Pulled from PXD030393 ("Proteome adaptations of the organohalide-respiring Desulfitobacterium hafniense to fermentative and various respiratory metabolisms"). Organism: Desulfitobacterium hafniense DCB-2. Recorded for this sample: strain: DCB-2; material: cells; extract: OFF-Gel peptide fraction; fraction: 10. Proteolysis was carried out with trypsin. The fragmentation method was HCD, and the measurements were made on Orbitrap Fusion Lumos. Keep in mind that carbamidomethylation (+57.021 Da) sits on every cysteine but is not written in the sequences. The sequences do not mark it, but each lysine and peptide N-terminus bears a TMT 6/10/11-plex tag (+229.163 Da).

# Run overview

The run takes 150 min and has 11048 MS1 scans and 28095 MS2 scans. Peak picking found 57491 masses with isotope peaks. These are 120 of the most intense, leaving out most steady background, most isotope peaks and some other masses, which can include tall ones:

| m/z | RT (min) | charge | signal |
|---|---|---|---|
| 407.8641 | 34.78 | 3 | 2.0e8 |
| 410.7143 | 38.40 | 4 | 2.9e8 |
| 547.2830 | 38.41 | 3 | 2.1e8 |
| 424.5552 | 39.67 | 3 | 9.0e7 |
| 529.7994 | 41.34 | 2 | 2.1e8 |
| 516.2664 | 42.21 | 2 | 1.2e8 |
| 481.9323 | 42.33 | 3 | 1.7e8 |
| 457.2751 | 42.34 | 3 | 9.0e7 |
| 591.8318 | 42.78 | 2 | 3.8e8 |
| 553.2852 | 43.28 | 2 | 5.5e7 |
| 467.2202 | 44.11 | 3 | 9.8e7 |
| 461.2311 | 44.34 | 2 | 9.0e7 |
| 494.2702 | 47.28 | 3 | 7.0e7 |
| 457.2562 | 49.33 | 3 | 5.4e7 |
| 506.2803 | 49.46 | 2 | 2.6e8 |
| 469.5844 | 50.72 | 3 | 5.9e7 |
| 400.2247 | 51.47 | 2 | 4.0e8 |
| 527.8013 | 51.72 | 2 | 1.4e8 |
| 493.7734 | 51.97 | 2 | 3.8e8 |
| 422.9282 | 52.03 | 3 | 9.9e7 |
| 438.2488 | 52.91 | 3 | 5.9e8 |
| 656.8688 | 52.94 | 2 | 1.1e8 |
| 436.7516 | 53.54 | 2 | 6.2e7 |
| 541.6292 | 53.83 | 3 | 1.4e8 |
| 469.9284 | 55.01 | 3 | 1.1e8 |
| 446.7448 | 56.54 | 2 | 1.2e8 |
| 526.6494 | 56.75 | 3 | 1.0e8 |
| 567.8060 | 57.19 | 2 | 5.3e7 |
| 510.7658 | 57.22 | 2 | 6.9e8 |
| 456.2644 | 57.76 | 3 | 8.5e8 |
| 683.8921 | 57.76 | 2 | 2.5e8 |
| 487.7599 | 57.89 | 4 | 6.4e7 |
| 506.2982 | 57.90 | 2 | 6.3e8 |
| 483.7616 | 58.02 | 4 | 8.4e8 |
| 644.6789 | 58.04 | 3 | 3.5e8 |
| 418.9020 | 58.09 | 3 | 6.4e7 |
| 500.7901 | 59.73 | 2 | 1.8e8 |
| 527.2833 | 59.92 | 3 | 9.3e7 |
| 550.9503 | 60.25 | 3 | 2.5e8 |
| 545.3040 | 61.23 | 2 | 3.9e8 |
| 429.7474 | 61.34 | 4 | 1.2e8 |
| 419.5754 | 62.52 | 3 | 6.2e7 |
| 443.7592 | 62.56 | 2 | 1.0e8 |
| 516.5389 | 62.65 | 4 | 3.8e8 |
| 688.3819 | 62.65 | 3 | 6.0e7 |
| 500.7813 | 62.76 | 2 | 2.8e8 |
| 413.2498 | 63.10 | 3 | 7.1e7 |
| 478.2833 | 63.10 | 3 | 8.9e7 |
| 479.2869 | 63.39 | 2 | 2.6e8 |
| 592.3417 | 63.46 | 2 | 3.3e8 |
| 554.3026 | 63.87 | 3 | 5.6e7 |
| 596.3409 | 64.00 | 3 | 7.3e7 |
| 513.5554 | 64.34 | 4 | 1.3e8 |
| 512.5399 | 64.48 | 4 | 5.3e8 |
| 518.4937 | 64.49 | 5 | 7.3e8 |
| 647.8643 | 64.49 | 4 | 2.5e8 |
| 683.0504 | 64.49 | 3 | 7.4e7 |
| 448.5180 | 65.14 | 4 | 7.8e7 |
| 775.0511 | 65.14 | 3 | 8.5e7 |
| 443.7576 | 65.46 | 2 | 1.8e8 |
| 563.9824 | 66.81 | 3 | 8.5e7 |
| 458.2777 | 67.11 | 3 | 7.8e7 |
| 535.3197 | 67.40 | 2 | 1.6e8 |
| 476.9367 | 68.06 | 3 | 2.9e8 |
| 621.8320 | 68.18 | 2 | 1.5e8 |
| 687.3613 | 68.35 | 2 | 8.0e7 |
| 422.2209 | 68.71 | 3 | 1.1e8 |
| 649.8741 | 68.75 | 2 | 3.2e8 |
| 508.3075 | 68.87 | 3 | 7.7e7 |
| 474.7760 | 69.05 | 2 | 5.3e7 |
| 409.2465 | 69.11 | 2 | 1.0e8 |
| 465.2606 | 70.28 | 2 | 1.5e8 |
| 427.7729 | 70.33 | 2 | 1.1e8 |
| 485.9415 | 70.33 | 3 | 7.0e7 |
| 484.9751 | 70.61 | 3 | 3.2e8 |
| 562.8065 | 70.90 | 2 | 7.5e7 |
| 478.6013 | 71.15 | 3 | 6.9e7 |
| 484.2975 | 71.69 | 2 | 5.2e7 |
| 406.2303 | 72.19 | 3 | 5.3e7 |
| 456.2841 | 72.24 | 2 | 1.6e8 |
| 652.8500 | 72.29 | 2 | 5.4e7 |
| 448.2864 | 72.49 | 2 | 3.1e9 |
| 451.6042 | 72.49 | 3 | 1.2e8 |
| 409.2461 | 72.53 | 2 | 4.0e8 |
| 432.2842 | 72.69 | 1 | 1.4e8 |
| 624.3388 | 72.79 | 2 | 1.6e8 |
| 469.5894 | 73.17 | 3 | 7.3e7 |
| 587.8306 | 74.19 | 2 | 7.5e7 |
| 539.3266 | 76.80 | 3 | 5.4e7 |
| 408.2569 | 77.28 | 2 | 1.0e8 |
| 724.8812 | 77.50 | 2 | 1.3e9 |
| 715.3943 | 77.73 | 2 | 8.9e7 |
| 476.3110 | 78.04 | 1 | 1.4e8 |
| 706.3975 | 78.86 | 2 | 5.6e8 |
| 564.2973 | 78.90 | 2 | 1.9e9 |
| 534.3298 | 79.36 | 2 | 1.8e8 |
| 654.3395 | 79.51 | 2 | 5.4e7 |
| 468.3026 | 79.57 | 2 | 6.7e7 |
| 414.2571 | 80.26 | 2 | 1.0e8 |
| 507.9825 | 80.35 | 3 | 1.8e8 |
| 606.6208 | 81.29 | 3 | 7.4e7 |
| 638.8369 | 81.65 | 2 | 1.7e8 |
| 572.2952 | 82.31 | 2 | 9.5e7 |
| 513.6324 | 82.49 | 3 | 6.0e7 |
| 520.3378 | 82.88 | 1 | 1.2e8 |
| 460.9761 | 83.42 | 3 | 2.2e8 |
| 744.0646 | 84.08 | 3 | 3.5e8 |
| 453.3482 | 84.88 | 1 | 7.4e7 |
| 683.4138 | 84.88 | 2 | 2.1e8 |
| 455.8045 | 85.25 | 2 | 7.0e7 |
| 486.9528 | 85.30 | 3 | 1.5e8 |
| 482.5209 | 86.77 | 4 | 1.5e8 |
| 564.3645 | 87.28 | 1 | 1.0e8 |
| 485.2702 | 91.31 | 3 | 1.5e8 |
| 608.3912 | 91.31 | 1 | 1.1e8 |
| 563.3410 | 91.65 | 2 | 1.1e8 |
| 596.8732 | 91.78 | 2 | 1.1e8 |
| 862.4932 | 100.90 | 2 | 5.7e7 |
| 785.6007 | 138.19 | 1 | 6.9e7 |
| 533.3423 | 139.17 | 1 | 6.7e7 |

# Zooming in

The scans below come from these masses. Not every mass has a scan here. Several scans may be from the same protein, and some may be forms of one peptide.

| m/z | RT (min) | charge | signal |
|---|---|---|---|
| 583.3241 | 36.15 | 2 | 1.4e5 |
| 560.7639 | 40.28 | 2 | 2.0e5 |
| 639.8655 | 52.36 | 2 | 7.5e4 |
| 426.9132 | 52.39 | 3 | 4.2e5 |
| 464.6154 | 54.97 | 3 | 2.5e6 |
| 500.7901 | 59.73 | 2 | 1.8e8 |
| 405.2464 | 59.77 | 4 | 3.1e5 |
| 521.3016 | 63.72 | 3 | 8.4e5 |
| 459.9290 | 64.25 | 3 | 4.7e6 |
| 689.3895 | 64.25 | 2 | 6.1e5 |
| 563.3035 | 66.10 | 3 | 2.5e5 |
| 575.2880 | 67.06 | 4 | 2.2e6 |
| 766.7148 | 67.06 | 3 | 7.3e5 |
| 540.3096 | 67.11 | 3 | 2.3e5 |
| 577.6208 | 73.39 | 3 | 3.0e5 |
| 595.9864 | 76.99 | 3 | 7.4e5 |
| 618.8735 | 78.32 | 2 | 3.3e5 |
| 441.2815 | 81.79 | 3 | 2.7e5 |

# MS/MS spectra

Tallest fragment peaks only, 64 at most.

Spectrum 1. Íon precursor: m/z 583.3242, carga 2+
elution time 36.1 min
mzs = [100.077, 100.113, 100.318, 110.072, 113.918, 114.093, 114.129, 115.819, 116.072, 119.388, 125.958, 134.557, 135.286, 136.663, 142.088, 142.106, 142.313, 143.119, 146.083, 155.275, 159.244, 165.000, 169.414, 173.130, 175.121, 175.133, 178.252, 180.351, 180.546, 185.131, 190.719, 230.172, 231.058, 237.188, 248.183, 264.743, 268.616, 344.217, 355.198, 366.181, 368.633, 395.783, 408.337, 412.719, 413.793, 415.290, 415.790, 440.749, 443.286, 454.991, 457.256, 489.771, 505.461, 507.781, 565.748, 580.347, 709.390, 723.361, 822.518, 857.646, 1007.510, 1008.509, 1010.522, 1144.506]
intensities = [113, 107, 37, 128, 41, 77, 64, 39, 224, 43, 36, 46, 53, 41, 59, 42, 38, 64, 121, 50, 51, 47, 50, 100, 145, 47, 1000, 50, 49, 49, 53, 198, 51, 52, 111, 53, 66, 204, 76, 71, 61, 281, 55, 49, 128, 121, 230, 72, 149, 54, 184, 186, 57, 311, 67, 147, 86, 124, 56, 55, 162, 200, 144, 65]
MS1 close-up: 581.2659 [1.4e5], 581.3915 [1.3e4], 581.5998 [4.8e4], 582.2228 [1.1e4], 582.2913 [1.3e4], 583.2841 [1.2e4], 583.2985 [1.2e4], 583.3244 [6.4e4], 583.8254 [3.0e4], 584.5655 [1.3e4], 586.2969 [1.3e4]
Likeliest peptide: NVHEGPQR
Chance of being right: 95%
Fragment ions:
* 344.217 = b1
* 230.172 = whole tag
* 457.256 = y4
* 443.286 = b2
* 580.347 = b3
* 175.121 = y1
* 110.072 = Imm-H
* 723.361 = y6
* 415.290 = a2
* 709.390 = b4
* 355.198 = b4^2+

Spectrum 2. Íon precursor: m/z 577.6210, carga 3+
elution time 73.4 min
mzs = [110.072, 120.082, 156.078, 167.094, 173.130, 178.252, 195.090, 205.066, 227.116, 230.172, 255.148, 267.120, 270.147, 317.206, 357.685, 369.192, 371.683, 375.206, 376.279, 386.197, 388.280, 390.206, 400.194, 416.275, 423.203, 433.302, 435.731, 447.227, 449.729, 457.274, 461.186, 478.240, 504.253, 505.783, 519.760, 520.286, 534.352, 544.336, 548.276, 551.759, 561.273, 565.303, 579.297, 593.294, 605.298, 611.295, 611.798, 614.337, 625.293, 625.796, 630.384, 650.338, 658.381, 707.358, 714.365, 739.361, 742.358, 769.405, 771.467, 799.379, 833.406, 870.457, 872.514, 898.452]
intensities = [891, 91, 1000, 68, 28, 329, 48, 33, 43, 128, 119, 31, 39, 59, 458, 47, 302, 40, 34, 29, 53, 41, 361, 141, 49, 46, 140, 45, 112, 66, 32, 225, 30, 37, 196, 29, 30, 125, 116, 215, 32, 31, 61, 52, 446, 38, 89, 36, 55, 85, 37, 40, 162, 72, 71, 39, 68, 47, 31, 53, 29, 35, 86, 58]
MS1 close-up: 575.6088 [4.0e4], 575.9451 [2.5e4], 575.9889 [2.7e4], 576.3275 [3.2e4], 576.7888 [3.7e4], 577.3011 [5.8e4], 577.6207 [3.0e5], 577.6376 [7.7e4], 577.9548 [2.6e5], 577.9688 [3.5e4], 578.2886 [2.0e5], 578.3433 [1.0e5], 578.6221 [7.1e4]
Likeliest peptide: CGTGHGVGM[Oxidation]FLNVH
Chance of being right: 99%
Fragment ions:
* 156.078 = y1
* 110.072 = Imm-H
* 605.298 = b4
* 400.194 = b6^2+
* 371.683 = b5^2+
* 478.240 = b8^2+
* 551.759 = b9^2+
* 230.172 = whole tag
* 255.148 = y2
* 548.276 = b3
* 449.729 = b7^2+
* 120.082 = Imm-F
* 714.365 = a5
* 167.094 = internal GH-28
* 742.358 = b5
* 898.452 = b7
* 625.293 = b10^2+
* 799.379 = b6
* 195.090 = internal GH
* 769.405 = y7-64
* 369.192 = y3
* 447.227 = b2
* 390.206 = b1
* 375.206 = internal FLN
* 870.457 = a7
* 205.066 = internal GM[Oxidation]
* 520.286 = a3
* 833.406 = y7

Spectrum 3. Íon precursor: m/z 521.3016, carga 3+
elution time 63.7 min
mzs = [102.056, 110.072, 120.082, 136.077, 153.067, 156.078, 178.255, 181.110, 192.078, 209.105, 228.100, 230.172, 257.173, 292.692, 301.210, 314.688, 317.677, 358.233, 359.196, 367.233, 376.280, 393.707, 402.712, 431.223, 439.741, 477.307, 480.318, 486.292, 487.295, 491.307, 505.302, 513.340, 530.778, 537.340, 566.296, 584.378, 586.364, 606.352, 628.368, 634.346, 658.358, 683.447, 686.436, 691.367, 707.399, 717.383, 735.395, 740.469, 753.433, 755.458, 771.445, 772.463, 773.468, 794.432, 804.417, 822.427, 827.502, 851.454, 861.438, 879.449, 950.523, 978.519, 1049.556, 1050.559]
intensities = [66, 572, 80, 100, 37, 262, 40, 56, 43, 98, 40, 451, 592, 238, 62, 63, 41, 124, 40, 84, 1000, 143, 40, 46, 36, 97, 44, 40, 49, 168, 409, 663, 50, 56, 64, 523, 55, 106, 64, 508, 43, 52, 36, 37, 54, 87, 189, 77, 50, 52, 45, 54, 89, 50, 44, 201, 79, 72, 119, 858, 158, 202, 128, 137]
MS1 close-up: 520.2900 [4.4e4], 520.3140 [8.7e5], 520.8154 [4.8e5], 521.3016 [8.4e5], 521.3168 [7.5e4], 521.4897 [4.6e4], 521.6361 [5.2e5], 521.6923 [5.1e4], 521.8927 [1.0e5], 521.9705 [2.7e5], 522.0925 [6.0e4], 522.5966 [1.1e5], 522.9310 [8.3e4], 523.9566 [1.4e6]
Likeliest peptide: AGFETSGVAHK
Chance of being right: 99%
Fragment ions:
* 376.280 = y1
* 879.449 = b7
* 513.340 = y2
* 257.173 = y2^2+
* 110.072 = Imm-H
* 584.378 = y3
* 634.346 = b4
* 230.172 = whole tag
* 505.302 = b3
* 292.692 = y3^2+
* 978.519 = b8
* 822.427 = b6
* 735.395 = b5
* 950.523 = a8
* 1050.559 = b9 M+1
* 1049.556 = b9
* 358.233 = b2
* 861.438 = b7-18
* 606.352 = a4
* 209.105 = internal AH
* 477.307 = a3
* 717.383 = b5-18
* 120.082 = Imm-F
* 827.502 = y6
* 740.469 = y5
* 851.454 = a7
* 102.056 = Imm-E
* 301.210 = b1
* 181.110 = internal AH-28
* 707.399 = a5
* 683.447 = y4
* 794.432 = a6
* 487.295 = b3-18
* 804.417 = b6-18

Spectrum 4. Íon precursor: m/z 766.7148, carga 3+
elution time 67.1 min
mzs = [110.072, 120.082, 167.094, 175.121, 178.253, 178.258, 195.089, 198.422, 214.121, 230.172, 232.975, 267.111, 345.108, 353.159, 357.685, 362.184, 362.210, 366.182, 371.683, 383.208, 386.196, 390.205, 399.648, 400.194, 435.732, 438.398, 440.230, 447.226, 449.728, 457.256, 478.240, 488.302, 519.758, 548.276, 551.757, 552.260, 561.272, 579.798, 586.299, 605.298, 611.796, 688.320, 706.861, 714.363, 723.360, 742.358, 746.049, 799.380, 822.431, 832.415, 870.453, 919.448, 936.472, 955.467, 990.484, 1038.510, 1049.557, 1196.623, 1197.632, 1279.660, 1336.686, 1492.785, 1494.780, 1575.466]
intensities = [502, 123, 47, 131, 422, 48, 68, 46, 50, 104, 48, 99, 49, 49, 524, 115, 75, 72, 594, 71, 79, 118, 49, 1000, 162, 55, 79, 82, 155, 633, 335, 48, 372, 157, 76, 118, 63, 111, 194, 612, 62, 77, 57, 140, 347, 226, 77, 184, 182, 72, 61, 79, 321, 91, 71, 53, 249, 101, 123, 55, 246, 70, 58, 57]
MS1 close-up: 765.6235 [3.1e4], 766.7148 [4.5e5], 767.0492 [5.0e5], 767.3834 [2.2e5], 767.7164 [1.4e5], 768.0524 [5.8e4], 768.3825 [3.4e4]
Relative to scan 2, the neutral mass is about 567.28 Da heavier. Shared peaks include scan 2's b4, b5, b5^2+, b6, b6^2+, b7^2+, b8^2+ and b9^2+. Moved by the same mass: scan 2's y1 to 723.360 (y6 here), y2 to 822.431 (y7 here), y3 to 936.472 (y8 here).
Likeliest peptide: CGTGHGVGM[Oxidation]FLNVHEGPQR
Chance of being right: 99%
Fragment ions:
* 400.194 = b6^2+
* 457.256 = y4
* 605.298 = b4
* 371.683 = b5^2+
* 110.072 = Imm-H
* 723.360 = y6
* 478.240 = b8^2+
* 936.472 = y8
* 1049.557 = y9
* 1336.686 = y12-64
* 742.358 = b5
* 586.299 = y5
* 799.380 = b6
* 822.431 = y7
* 548.276 = b3
* 449.728 = b7^2+
* 714.363 = a5
* 175.121 = y1
* 1197.632 = y10 M+1
* 120.082 = Imm-F
* 390.205 = b1
* 362.184 = y6^2+
* 230.172 = whole tag
* 1196.623 = y10
* 267.111 = internal HE
* 955.467 = b8
* 447.226 = b2
* 440.230 = y4-17
* 919.448 = y8-17
* 551.757 = b9^2+
* 362.210 = a1
* 366.182 = internal VHE
* 383.208 = y3-17
* 1492.785 = y14-64
* 195.089 = internal GH
* 1279.660 = y11-64
* 1038.510 = b9-64
* 214.121 = internal NV
* 353.159 = internal GTGH
* 167.094 = internal GH-28

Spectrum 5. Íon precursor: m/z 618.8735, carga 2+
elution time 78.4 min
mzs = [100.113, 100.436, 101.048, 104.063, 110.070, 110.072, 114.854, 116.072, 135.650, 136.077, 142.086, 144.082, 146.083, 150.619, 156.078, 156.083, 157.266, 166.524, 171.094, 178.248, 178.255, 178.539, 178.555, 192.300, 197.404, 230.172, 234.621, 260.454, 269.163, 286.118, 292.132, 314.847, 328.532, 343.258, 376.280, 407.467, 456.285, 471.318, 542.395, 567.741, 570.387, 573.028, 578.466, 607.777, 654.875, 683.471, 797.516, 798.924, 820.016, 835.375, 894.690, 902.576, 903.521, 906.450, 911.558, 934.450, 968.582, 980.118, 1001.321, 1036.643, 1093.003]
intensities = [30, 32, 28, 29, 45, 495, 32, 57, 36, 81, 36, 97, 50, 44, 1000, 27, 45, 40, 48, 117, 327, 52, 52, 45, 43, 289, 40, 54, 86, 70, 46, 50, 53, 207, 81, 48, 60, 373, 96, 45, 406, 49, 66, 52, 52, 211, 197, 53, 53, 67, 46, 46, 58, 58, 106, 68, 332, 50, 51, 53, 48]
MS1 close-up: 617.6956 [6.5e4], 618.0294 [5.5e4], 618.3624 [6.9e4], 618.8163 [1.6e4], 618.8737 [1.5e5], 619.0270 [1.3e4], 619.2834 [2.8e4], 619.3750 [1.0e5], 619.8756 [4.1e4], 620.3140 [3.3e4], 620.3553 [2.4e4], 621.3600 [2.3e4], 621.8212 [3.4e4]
Likeliest peptide: IQVINNGIH
Chance of being right: 99%
Fragment ions:
* 156.078 = y1
* 110.072 = Imm-H
* 570.387 = b3
* 471.318 = b2
* 968.582 = b7
* 230.172 = whole tag
* 683.471 = b4
* 343.258 = b1
* 797.516 = b5
* 911.558 = b6
* 542.395 = a3
* 269.163 = y2
* 286.118 = internal NNG

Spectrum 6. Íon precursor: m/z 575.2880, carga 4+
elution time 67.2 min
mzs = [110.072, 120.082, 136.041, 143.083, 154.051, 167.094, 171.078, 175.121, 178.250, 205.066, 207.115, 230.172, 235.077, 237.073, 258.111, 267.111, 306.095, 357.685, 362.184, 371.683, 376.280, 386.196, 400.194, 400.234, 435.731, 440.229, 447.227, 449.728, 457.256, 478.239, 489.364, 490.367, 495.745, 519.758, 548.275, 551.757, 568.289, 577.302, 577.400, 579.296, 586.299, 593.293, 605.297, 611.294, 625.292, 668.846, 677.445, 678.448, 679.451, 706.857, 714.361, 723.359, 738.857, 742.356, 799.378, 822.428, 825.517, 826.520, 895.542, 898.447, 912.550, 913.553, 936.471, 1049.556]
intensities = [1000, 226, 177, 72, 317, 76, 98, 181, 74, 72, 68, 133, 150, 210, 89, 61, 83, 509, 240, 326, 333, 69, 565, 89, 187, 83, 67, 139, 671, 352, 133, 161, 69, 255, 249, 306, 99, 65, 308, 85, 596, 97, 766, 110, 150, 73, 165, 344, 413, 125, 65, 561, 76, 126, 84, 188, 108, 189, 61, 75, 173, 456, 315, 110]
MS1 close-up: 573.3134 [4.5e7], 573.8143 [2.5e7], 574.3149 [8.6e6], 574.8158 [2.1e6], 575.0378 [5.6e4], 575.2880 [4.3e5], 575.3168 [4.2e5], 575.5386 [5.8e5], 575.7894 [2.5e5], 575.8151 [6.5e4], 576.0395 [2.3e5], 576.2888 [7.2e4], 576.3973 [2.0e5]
The same neutral mass as scan 4, at another charge and at about the same time. Shared peaks include that scan's y1, y4, y5, y6, y6^2+, y7, y8 and y9.
Likeliest peptide: CGTGHGVGM[Oxidation]FLNVHEGPQR
Chance of being right: 99%
Fragment ions:
* 110.072 = Imm-H
* 605.297 = b4
* 457.256 = y4
* 586.299 = y5
* 400.194 = b6^2+
* 723.359 = y6
* 478.239 = b8^2+
* 371.683 = b5^2+
* 936.471 = y8
* 551.757 = b9^2+
* 548.275 = b3
* 362.184 = y6^2+
* 120.082 = Imm-F
* 822.428 = y7
* 175.121 = y1
* 625.292 = b10^2+
* 449.728 = b7^2+
* 230.172 = whole tag
* 742.356 = b5
* 1049.556 = y9
* 568.289 = y5-18
* 400.234 = y3
* 799.378 = b6
* 440.229 = y4-17
* 738.857 = b12^2+
* 898.447 = b7
* 205.066 = internal GM[Oxidation]
* 447.227 = b2
* 714.361 = a5
* 577.302 = a4
* 267.111 = internal HE

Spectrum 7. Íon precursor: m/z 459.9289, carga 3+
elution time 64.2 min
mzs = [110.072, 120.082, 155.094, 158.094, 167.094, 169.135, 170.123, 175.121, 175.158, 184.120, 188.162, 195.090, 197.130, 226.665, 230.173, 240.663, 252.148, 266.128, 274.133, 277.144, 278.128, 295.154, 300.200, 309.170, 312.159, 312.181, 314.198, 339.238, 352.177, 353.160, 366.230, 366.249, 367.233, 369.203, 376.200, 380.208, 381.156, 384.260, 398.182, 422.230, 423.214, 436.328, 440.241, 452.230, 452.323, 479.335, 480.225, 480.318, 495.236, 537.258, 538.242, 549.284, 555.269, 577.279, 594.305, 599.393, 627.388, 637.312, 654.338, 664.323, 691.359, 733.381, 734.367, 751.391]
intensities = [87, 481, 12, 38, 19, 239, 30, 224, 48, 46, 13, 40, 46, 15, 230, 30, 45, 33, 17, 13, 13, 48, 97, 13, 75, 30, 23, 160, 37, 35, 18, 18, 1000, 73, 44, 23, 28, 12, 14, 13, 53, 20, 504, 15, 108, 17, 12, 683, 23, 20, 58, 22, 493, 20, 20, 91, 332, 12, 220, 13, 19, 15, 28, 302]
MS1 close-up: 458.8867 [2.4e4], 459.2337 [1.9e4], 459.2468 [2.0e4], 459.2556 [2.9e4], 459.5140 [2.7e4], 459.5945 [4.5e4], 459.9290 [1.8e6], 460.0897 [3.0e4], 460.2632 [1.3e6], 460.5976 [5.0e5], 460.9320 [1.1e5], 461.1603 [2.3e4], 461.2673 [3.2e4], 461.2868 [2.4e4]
Likeliest peptide: HLFPVDAGHR
Chance of being right: 99%
Fragment ions:
* 367.233 = b1
* 480.318 = b2
* 440.241 = y4
* 555.269 = y5
* 120.082 = Imm-F
* 627.388 = b3
* 751.391 = y7
* 169.135 = internal PV-28
* 230.173 = whole tag
* 175.121 = y1
* 654.338 = y6
* 339.238 = a1
* 452.323 = a2
* 599.393 = a3
* 110.072 = Imm-H
* 312.159 = internal PVD
* 369.203 = y3
* 538.242 = y5-17
* 423.214 = y4-17
* 295.154 = y2-17
* 184.120 = b1^2+
* 197.130 = internal PV
* 376.200 = y7^2+
* 195.090 = internal GH
* 158.094 = y1-17
* 352.177 = y3-17
* 266.128 = internal AGH
* 312.181 = y2
* 240.663 = b2^2+
* 381.156 = internal DAGH
* 734.367 = y7-17
* 314.198 = b3^2+
* 537.258 = y5-18
* 577.279 = internal PVDAGH
* 167.094 = internal GH-28
* 733.381 = y7-18
* 422.230 = y4-18
* 637.312 = y6-17

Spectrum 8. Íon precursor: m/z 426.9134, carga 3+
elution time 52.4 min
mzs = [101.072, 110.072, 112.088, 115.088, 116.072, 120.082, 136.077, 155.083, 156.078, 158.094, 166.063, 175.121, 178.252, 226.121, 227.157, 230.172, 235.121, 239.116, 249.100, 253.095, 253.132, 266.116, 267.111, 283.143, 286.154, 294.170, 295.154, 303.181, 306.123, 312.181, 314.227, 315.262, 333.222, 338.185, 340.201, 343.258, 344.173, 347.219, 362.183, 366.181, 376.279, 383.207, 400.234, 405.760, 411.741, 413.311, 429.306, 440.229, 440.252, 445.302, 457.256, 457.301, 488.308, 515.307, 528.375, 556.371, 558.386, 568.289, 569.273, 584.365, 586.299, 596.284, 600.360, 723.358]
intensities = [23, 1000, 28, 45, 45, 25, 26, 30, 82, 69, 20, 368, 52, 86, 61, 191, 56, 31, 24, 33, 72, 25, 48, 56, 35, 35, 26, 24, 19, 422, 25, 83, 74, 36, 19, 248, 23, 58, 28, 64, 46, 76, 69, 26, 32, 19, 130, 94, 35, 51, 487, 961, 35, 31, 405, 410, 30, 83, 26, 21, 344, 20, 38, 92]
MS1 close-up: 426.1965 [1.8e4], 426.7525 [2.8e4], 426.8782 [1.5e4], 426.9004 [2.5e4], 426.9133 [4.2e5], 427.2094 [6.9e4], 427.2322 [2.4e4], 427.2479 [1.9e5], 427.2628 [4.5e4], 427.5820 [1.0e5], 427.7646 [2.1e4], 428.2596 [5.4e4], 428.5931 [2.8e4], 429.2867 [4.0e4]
Relative to scan 1, the neutral mass is about 113.08 Da heavier. The peaks in common include that scan's y1, y4 and y6. Shifted by that mass, divided by the ion's charge: scan 1's b1 to 457.301 (b2 here), b2 to 556.371 (b3 here), b4^2+ to 411.741 (b5^2+ here).
Likeliest peptide: LNVHEGPQR
Chance of being right: 99%
Fragment ions:
* 110.072 = Imm-H
* 457.301 = b2
* 457.256 = y4
* 556.371 = b3
* 528.375 = a3
* 175.121 = y1
* 586.299 = y5
* 343.258 = b1
* 230.172 = whole tag
* 429.306 = a2
* 440.229 = y4-17
* 723.358 = y6
* 226.121 = internal PQ
* 568.289 = y5-18
* 315.262 = a1
* 383.207 = y3-17
* 158.094 = y1-17
* 400.234 = y3
* 366.181 = internal VHE
* 347.219 = b4^2+
* 283.143 = internal GPQ
* 267.111 = internal HE
* 440.252 = b6^2+
* 286.154 = y2-17
* 411.741 = b5^2+
* 239.116 = internal HE-28
* 155.083 = internal GP
* 362.183 = y6^2+
* 112.088 = Imm-R-17
* 569.273 = y5-17
* 303.181 = y2
* 249.100 = internal HE-18
* 101.072 = Imm-Q

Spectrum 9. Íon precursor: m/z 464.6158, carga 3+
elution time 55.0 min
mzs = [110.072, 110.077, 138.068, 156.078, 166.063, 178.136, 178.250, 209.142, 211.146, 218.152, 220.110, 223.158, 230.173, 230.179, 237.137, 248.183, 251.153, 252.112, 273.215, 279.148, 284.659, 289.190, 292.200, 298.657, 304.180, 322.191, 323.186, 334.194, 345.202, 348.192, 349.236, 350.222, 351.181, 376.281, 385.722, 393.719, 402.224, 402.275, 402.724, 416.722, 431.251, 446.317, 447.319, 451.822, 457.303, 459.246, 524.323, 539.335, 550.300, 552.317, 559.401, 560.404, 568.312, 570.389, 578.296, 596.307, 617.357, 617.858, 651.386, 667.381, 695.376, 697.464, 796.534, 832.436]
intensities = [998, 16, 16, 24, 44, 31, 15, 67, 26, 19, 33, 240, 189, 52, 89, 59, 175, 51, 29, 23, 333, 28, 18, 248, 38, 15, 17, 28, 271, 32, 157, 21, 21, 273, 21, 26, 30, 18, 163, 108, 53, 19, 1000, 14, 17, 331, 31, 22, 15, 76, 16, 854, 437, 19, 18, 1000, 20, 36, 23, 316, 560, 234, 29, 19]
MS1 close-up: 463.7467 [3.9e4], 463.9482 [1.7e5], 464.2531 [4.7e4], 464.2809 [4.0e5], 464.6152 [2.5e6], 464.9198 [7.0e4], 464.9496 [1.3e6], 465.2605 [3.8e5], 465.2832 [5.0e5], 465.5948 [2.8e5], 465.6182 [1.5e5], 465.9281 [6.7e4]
Likeliest peptide: N[Deamidated]GGHVHLAK
Chance of being right: 99%
Fragment ions:
* 596.307 = b4
* 447.319 = y2
* 110.072 = Imm-H
* 560.404 = y3
* 695.376 = b5
* 568.312 = a4
* 459.246 = b3
* 667.381 = a5
* 376.281 = y1
* 345.202 = b1
* 298.657 = b4^2+
* 223.158 = internal HL-28
* 697.464 = y4
* 230.173 = whole tag
* 251.153 = internal HL
* 349.236 = y4^2+
* 416.722 = b6^2+
* 237.137 = internal HV
* 209.142 = internal HV-28
* 431.251 = a3
* 252.112 = internal GGH
* 348.192 = b5^2+
* 524.323 = y8^2+
* 402.224 = b2
* 796.534 = y5
* 350.222 = internal VHL
* 351.181 = internal GGHV
* 832.436 = b6
* 578.296 = b4-18
* 322.191 = internal HLA

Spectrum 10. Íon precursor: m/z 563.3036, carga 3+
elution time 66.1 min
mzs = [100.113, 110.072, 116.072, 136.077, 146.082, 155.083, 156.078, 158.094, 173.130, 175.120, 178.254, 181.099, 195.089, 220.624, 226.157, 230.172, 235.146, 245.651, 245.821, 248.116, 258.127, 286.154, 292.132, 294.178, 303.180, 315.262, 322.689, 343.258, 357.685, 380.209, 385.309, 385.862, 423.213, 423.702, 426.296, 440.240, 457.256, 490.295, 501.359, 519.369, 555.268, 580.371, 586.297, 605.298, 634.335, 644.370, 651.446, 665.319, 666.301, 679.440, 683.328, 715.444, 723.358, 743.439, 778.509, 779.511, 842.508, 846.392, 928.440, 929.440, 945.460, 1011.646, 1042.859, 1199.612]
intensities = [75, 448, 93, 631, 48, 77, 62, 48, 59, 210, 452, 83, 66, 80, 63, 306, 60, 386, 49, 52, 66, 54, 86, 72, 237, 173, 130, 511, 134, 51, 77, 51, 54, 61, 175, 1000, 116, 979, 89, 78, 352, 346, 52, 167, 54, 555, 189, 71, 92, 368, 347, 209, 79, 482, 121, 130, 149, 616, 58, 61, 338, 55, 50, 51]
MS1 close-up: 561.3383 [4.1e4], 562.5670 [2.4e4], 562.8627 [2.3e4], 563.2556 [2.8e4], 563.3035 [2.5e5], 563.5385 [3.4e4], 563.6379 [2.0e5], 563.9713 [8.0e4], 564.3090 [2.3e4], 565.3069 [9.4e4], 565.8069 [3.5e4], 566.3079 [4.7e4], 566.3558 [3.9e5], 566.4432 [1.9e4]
Likeliest peptide: IM[Oxidation]PGVVYQDHGAR
Chance of being right: 99%
Fragment ions:
* 440.240 = y4
* 490.295 = b2
* 136.077 = Imm-Y
* 846.392 = y7
* 644.370 = b4
* 343.258 = b1
* 743.439 = b5
* 110.072 = Imm-H
* 679.440 = b5-64
* 555.268 = y5
* 683.328 = y6
* 580.371 = b4-64
* 945.460 = y8
* 230.172 = whole tag
* 303.180 = y3
* 175.120 = y1
* 715.444 = a5
* 426.296 = b2-64
* 315.262 = a1
* 842.508 = b6
* 778.509 = b6-64
* 666.301 = y6-17
* 292.132 = internal YQ
* 220.624 = y4^2+
* 155.083 = internal PG
* 665.319 = y6-18
* 195.089 = internal HG
* 929.440 = y8-17 M+1
* 423.702 = y7^2+
* 928.440 = y8-17
* 423.213 = y4-17
* 286.154 = y3-17
* 158.094 = y1-17

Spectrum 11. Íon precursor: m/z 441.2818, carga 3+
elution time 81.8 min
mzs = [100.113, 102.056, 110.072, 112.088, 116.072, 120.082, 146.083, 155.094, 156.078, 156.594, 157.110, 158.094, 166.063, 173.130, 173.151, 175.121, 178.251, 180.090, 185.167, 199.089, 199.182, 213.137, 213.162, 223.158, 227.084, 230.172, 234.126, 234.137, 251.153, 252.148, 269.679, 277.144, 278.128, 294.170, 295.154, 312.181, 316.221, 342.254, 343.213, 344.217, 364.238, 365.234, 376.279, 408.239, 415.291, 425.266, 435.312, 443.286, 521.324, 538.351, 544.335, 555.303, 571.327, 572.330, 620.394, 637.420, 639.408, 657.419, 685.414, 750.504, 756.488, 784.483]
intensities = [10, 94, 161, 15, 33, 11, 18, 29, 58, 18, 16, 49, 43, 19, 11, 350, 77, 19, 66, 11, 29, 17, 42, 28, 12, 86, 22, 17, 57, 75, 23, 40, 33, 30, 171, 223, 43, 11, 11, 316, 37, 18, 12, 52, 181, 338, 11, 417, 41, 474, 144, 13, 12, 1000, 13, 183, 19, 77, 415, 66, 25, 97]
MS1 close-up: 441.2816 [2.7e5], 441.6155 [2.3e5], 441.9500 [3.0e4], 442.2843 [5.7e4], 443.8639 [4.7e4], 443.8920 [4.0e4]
Likeliest peptide: NVELVIIHR
Chance of being right: 99%
Fragment ions:
* 572.330 = b3
* 538.351 = y4
* 443.286 = b2
* 685.414 = b4
* 175.121 = y1
* 425.266 = y3
* 344.217 = b1
* 312.181 = y2
* 637.420 = y5
* 415.291 = a2
* 295.154 = y2-17
* 110.072 = Imm-H
* 544.335 = a3
* 784.483 = b5
* 102.056 = Imm-E
* 230.172 = whole tag
* 657.419 = a4
* 750.504 = y6
* 185.167 = internal LV-28
* 251.153 = internal IH
* 408.239 = y3-17
* 158.094 = y1-17
* 316.221 = a1
* 213.162 = internal LV
* 521.324 = y4-17
* 364.238 = internal IIH
* 294.170 = y2-18
* 223.158 = internal IH-28
* 756.488 = a5
* 269.679 = y4^2+
* 156.594 = y2^2+
* 213.137 = y3^2+
* 157.110 = y1-18
* 112.088 = Imm-R-17
* 555.303 = b3-17
* 620.394 = y5-17

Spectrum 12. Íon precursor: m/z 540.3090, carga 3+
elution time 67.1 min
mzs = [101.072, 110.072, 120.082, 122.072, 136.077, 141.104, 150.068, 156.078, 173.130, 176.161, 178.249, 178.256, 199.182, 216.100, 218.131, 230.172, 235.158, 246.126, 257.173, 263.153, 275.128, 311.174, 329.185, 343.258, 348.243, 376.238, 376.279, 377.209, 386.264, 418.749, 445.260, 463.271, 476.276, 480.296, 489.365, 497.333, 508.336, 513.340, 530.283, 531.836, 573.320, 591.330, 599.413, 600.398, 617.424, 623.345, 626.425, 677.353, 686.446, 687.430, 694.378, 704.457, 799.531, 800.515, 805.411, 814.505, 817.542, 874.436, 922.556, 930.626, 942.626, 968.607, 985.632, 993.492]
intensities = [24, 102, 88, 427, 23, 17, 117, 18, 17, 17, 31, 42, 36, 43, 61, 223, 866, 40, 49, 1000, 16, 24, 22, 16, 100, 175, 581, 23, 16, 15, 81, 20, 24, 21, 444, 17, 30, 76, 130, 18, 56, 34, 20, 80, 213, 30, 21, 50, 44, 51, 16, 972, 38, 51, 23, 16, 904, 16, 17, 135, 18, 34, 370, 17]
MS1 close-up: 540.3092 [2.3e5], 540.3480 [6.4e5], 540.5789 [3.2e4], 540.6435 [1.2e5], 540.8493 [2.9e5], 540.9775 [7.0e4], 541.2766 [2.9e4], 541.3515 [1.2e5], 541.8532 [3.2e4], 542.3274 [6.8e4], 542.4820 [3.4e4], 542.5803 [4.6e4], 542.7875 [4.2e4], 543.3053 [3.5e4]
Likeliest peptide: GQDFQSTLHK
Chance of being right: 80%
Fragment ions:
* 376.279 = y1
* 230.172 = whole tag
* 530.283 = b3
* 110.072 = Imm-H
* 120.082 = Imm-F
* 513.340 = y2
* 677.353 = b4
* 257.173 = y2^2+
* 101.072 = Imm-Q
* 805.411 = b5
* 626.425 = y3
* 463.271 = y6-17^2+
* 993.492 = b7
* 814.505 = y5
* 874.436 = b6-18

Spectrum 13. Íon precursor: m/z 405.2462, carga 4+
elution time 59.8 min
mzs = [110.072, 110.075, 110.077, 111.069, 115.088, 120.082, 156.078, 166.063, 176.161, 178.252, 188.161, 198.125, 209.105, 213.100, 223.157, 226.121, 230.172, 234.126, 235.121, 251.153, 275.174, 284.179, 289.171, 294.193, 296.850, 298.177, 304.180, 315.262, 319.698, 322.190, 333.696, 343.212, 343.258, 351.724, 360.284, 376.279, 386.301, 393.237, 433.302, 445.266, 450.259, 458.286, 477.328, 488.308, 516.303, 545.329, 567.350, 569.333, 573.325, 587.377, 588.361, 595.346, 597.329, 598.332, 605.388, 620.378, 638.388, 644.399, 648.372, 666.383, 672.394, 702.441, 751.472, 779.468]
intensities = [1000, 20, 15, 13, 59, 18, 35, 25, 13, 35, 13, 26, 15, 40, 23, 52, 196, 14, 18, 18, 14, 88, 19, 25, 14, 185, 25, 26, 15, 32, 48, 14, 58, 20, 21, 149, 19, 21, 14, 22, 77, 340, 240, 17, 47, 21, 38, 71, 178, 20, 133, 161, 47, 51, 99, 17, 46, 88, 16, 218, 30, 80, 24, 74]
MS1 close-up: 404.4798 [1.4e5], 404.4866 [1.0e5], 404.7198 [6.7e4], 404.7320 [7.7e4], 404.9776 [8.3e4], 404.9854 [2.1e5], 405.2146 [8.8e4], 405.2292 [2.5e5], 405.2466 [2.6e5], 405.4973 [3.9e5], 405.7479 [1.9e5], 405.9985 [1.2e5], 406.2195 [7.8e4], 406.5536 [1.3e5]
Likeliest peptide: LDHAIHPQTK
Chance of being right: 99%
Fragment ions:
* 110.072 = Imm-H
* 458.286 = b2
* 477.328 = y2
* 666.383 = b4
* 230.172 = whole tag
* 298.177 = b3^2+
* 595.346 = b3
* 376.279 = y1
* 588.361 = y3-17
* 605.388 = y3
* 702.441 = y4
* 779.468 = b5
* 343.258 = b1
* 226.121 = internal PQ
* 333.696 = b4^2+
* 638.388 = a4
* 567.350 = a3
* 322.190 = internal HAI
* 315.262 = a1
* 198.125 = internal PQ-28
* 294.193 = y3-18^2+
* 751.472 = a5
* 223.157 = internal IH-28
* 587.377 = y3-18
* 351.724 = y4^2+
* 289.171 = b3-18^2+
* 251.153 = internal IH
* 235.121 = internal HP
* 648.372 = b4-18
* 209.105 = internal HA
* 343.212 = y4-17^2+

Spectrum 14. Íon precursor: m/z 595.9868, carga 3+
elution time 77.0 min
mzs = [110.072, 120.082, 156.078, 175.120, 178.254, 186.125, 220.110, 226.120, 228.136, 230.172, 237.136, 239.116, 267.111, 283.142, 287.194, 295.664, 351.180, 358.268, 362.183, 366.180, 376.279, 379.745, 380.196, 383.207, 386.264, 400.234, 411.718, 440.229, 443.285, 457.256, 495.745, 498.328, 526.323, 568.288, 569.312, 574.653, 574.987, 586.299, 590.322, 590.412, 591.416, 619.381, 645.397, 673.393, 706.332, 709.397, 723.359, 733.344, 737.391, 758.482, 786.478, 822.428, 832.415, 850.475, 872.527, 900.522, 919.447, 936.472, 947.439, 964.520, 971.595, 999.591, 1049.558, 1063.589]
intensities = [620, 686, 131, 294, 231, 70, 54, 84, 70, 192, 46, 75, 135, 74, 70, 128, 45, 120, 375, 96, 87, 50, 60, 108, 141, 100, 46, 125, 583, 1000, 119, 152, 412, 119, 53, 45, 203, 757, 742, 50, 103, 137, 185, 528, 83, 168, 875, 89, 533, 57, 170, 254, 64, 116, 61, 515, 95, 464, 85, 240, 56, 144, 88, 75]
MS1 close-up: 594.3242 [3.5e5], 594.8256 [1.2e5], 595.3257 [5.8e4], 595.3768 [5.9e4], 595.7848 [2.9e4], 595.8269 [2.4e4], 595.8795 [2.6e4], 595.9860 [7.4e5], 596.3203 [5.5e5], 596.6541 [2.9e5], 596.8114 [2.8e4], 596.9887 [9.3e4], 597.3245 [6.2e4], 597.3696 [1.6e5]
Relative to scan 4, the neutral mass is about 512.18 Da lighter. The peaks in common include scan 4's y1, y4, y5, y6, y6^2+, y7, y8 and y9. Moved by the same mass: that scan's b6 to 287.194 (b1 here), b8 to 443.285 (b3 here).
Likeliest peptide: GVGM[Oxidation]FLNVHEGPQR
Chance of being right: 99%
Fragment ions:
* 457.256 = y4
* 723.359 = y6
* 586.299 = y5
* 590.322 = b4
* 120.082 = Imm-F
* 110.072 = Imm-H
* 443.285 = b3
* 737.391 = b5
* 673.393 = b5-64
* 900.522 = b7-64
* 936.472 = y8
* 526.323 = b4-64
* 362.183 = y6^2+
* 175.120 = y1
* 822.428 = y7
* 964.520 = b7
* 230.172 = whole tag
* 786.478 = b6-64
* 709.397 = a5
* 999.591 = b8-64
* 386.264 = b2
* 267.111 = internal HE
* 440.229 = y4-17
* 358.268 = a2
* 568.288 = y5-18
* 850.475 = b6
* 383.207 = y3-17
* 400.234 = y3
* 366.180 = internal VHE
* 919.447 = y8-17
* 1049.558 = y9
* 226.120 = internal PQ
* 706.332 = y6-17
* 1063.589 = b8
* 239.116 = internal HE-28
* 283.142 = internal GPQ
* 287.194 = b1
* 228.136 = internal LN
* 411.718 = y7^2+
* 237.136 = internal VH
* 574.653 = parent-64^3+
* 351.180 = internal NVH

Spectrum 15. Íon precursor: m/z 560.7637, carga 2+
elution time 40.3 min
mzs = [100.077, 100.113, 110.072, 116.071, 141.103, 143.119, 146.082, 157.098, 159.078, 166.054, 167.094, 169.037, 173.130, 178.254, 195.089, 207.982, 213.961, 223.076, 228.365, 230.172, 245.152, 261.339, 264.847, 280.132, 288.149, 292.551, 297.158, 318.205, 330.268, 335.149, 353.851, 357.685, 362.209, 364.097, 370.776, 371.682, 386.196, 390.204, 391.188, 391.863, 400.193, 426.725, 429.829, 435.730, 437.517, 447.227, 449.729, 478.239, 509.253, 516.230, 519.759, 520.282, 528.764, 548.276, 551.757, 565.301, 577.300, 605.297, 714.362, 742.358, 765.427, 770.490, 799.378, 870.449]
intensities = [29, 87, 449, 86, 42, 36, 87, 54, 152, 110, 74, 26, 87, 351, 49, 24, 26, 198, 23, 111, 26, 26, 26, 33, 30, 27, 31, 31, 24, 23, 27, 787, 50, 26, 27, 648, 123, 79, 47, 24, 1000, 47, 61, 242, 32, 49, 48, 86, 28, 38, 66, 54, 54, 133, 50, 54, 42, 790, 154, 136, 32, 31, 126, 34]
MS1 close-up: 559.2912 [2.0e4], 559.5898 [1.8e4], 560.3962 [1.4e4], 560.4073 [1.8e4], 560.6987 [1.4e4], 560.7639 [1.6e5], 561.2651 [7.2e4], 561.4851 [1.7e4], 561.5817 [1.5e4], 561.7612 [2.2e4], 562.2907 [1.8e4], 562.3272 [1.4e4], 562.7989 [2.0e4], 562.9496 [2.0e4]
Relative to scan 2, the neutral mass is about 610.33 Da lighter. Shared peaks include that scan's b3, b4, b5, b5^2+, b6, b6^2+, b7^2+ and b8^2+. Shifted by that mass: that scan's y7 to 223.076 (y2 here).
Likeliest peptide: CGTGHGVGM[Oxidation]
Chance of being right: 99%
Fragment ions:
* 400.193 = b6^2+
* 605.297 = b4
* 371.682 = b5^2+
* 110.072 = Imm-H
* 223.076 = y2
* 714.362 = a5
* 159.078 = y2-64
* 742.358 = b5
* 548.276 = b3
* 799.378 = b6
* 230.172 = whole tag
* 166.054 = y1
* 478.239 = b8^2+
* 390.204 = b1
* 167.094 = internal GH-28
* 157.098 = internal GV
* 520.282 = a3
* 528.764 = parent-64^2+
* 362.209 = a1
* 551.757 = parent-18^2+
* 195.089 = internal GH
* 447.227 = b2
* 449.729 = b7^2+
* 391.188 = b6-18^2+
* 577.300 = a4
* 516.230 = y5
* 509.253 = y6-64

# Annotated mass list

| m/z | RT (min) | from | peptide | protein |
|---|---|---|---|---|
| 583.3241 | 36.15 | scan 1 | NVHEGPQR | Peptidase M24 (B8FWU0) |
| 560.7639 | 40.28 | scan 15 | CGTGHGVGM[Oxidation] | Peptidase M24 (B8FWU0) |
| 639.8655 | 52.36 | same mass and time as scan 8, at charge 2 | LNVHEGPQR | Peptidase M24 (B8FWU0) |
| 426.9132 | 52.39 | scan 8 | LNVHEGPQR | Peptidase M24 (B8FWU0) |
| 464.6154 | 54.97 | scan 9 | N[Deamidated]GGHVHLAK | Iron-sulfur cluster binding protein (B8G1M6) |
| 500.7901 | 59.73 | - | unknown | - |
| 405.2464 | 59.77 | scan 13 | LDHAIHPQTK | Peptidase M24 (B8FWU0) |
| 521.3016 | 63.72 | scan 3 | AGFETSGVAHK | Molybdopterin oxidoreductase (B8FV01) |
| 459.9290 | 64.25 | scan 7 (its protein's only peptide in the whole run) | HLFPVDAGHR | DoxX family protein (B8G2A0) (rests on one peptide) |
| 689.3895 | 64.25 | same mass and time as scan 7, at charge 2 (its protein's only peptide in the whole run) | HLFPVDAGHR | DoxX family protein (B8G2A0) (rests on one peptide) |
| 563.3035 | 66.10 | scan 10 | IM[Oxidation]PGVVYQDHGAR | Molybdopterin oxidoreductase (B8FV01) |
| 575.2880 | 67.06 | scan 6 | CGTGHGVGM[Oxidation]FLNVHEGPQR | Peptidase M24 (B8FWU0) |
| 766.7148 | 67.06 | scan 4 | CGTGHGVGM[Oxidation]FLNVHEGPQR | Peptidase M24 (B8FWU0) |
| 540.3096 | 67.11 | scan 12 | GQDFQSTLHK (uncertain) | Glycosyl transferase group 1 (B8FWJ8), if the peptide is right |
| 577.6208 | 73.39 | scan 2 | CGTGHGVGM[Oxidation]FLNVH | Peptidase M24 (B8FWU0) |
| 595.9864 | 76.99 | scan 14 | GVGM[Oxidation]FLNVHEGPQR | Peptidase M24 (B8FWU0) |
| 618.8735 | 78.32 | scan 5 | IQVINNGIH | Glycosyl transferase group 1 (B8FWJ8) |
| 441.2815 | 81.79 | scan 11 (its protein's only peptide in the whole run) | NVELVIIHR | Transcriptional regulator, TetR family (B8FV25) (rests on one peptide) |

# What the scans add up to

- Scans 1, 2, 4, 6, 8, 13, 14 and 15: 7 peptides of Peptidase M24 (Dhaf_4587, B8FWU0). These scans cover residues 278-287 and 465-483 of its 590 residues.
- Scans 3 and 10: 2 peptides of Molybdopterin oxidoreductase (Dhaf_0581, B8FV01). These scans cover residues 592-602 and 769-781 of its 856 residues.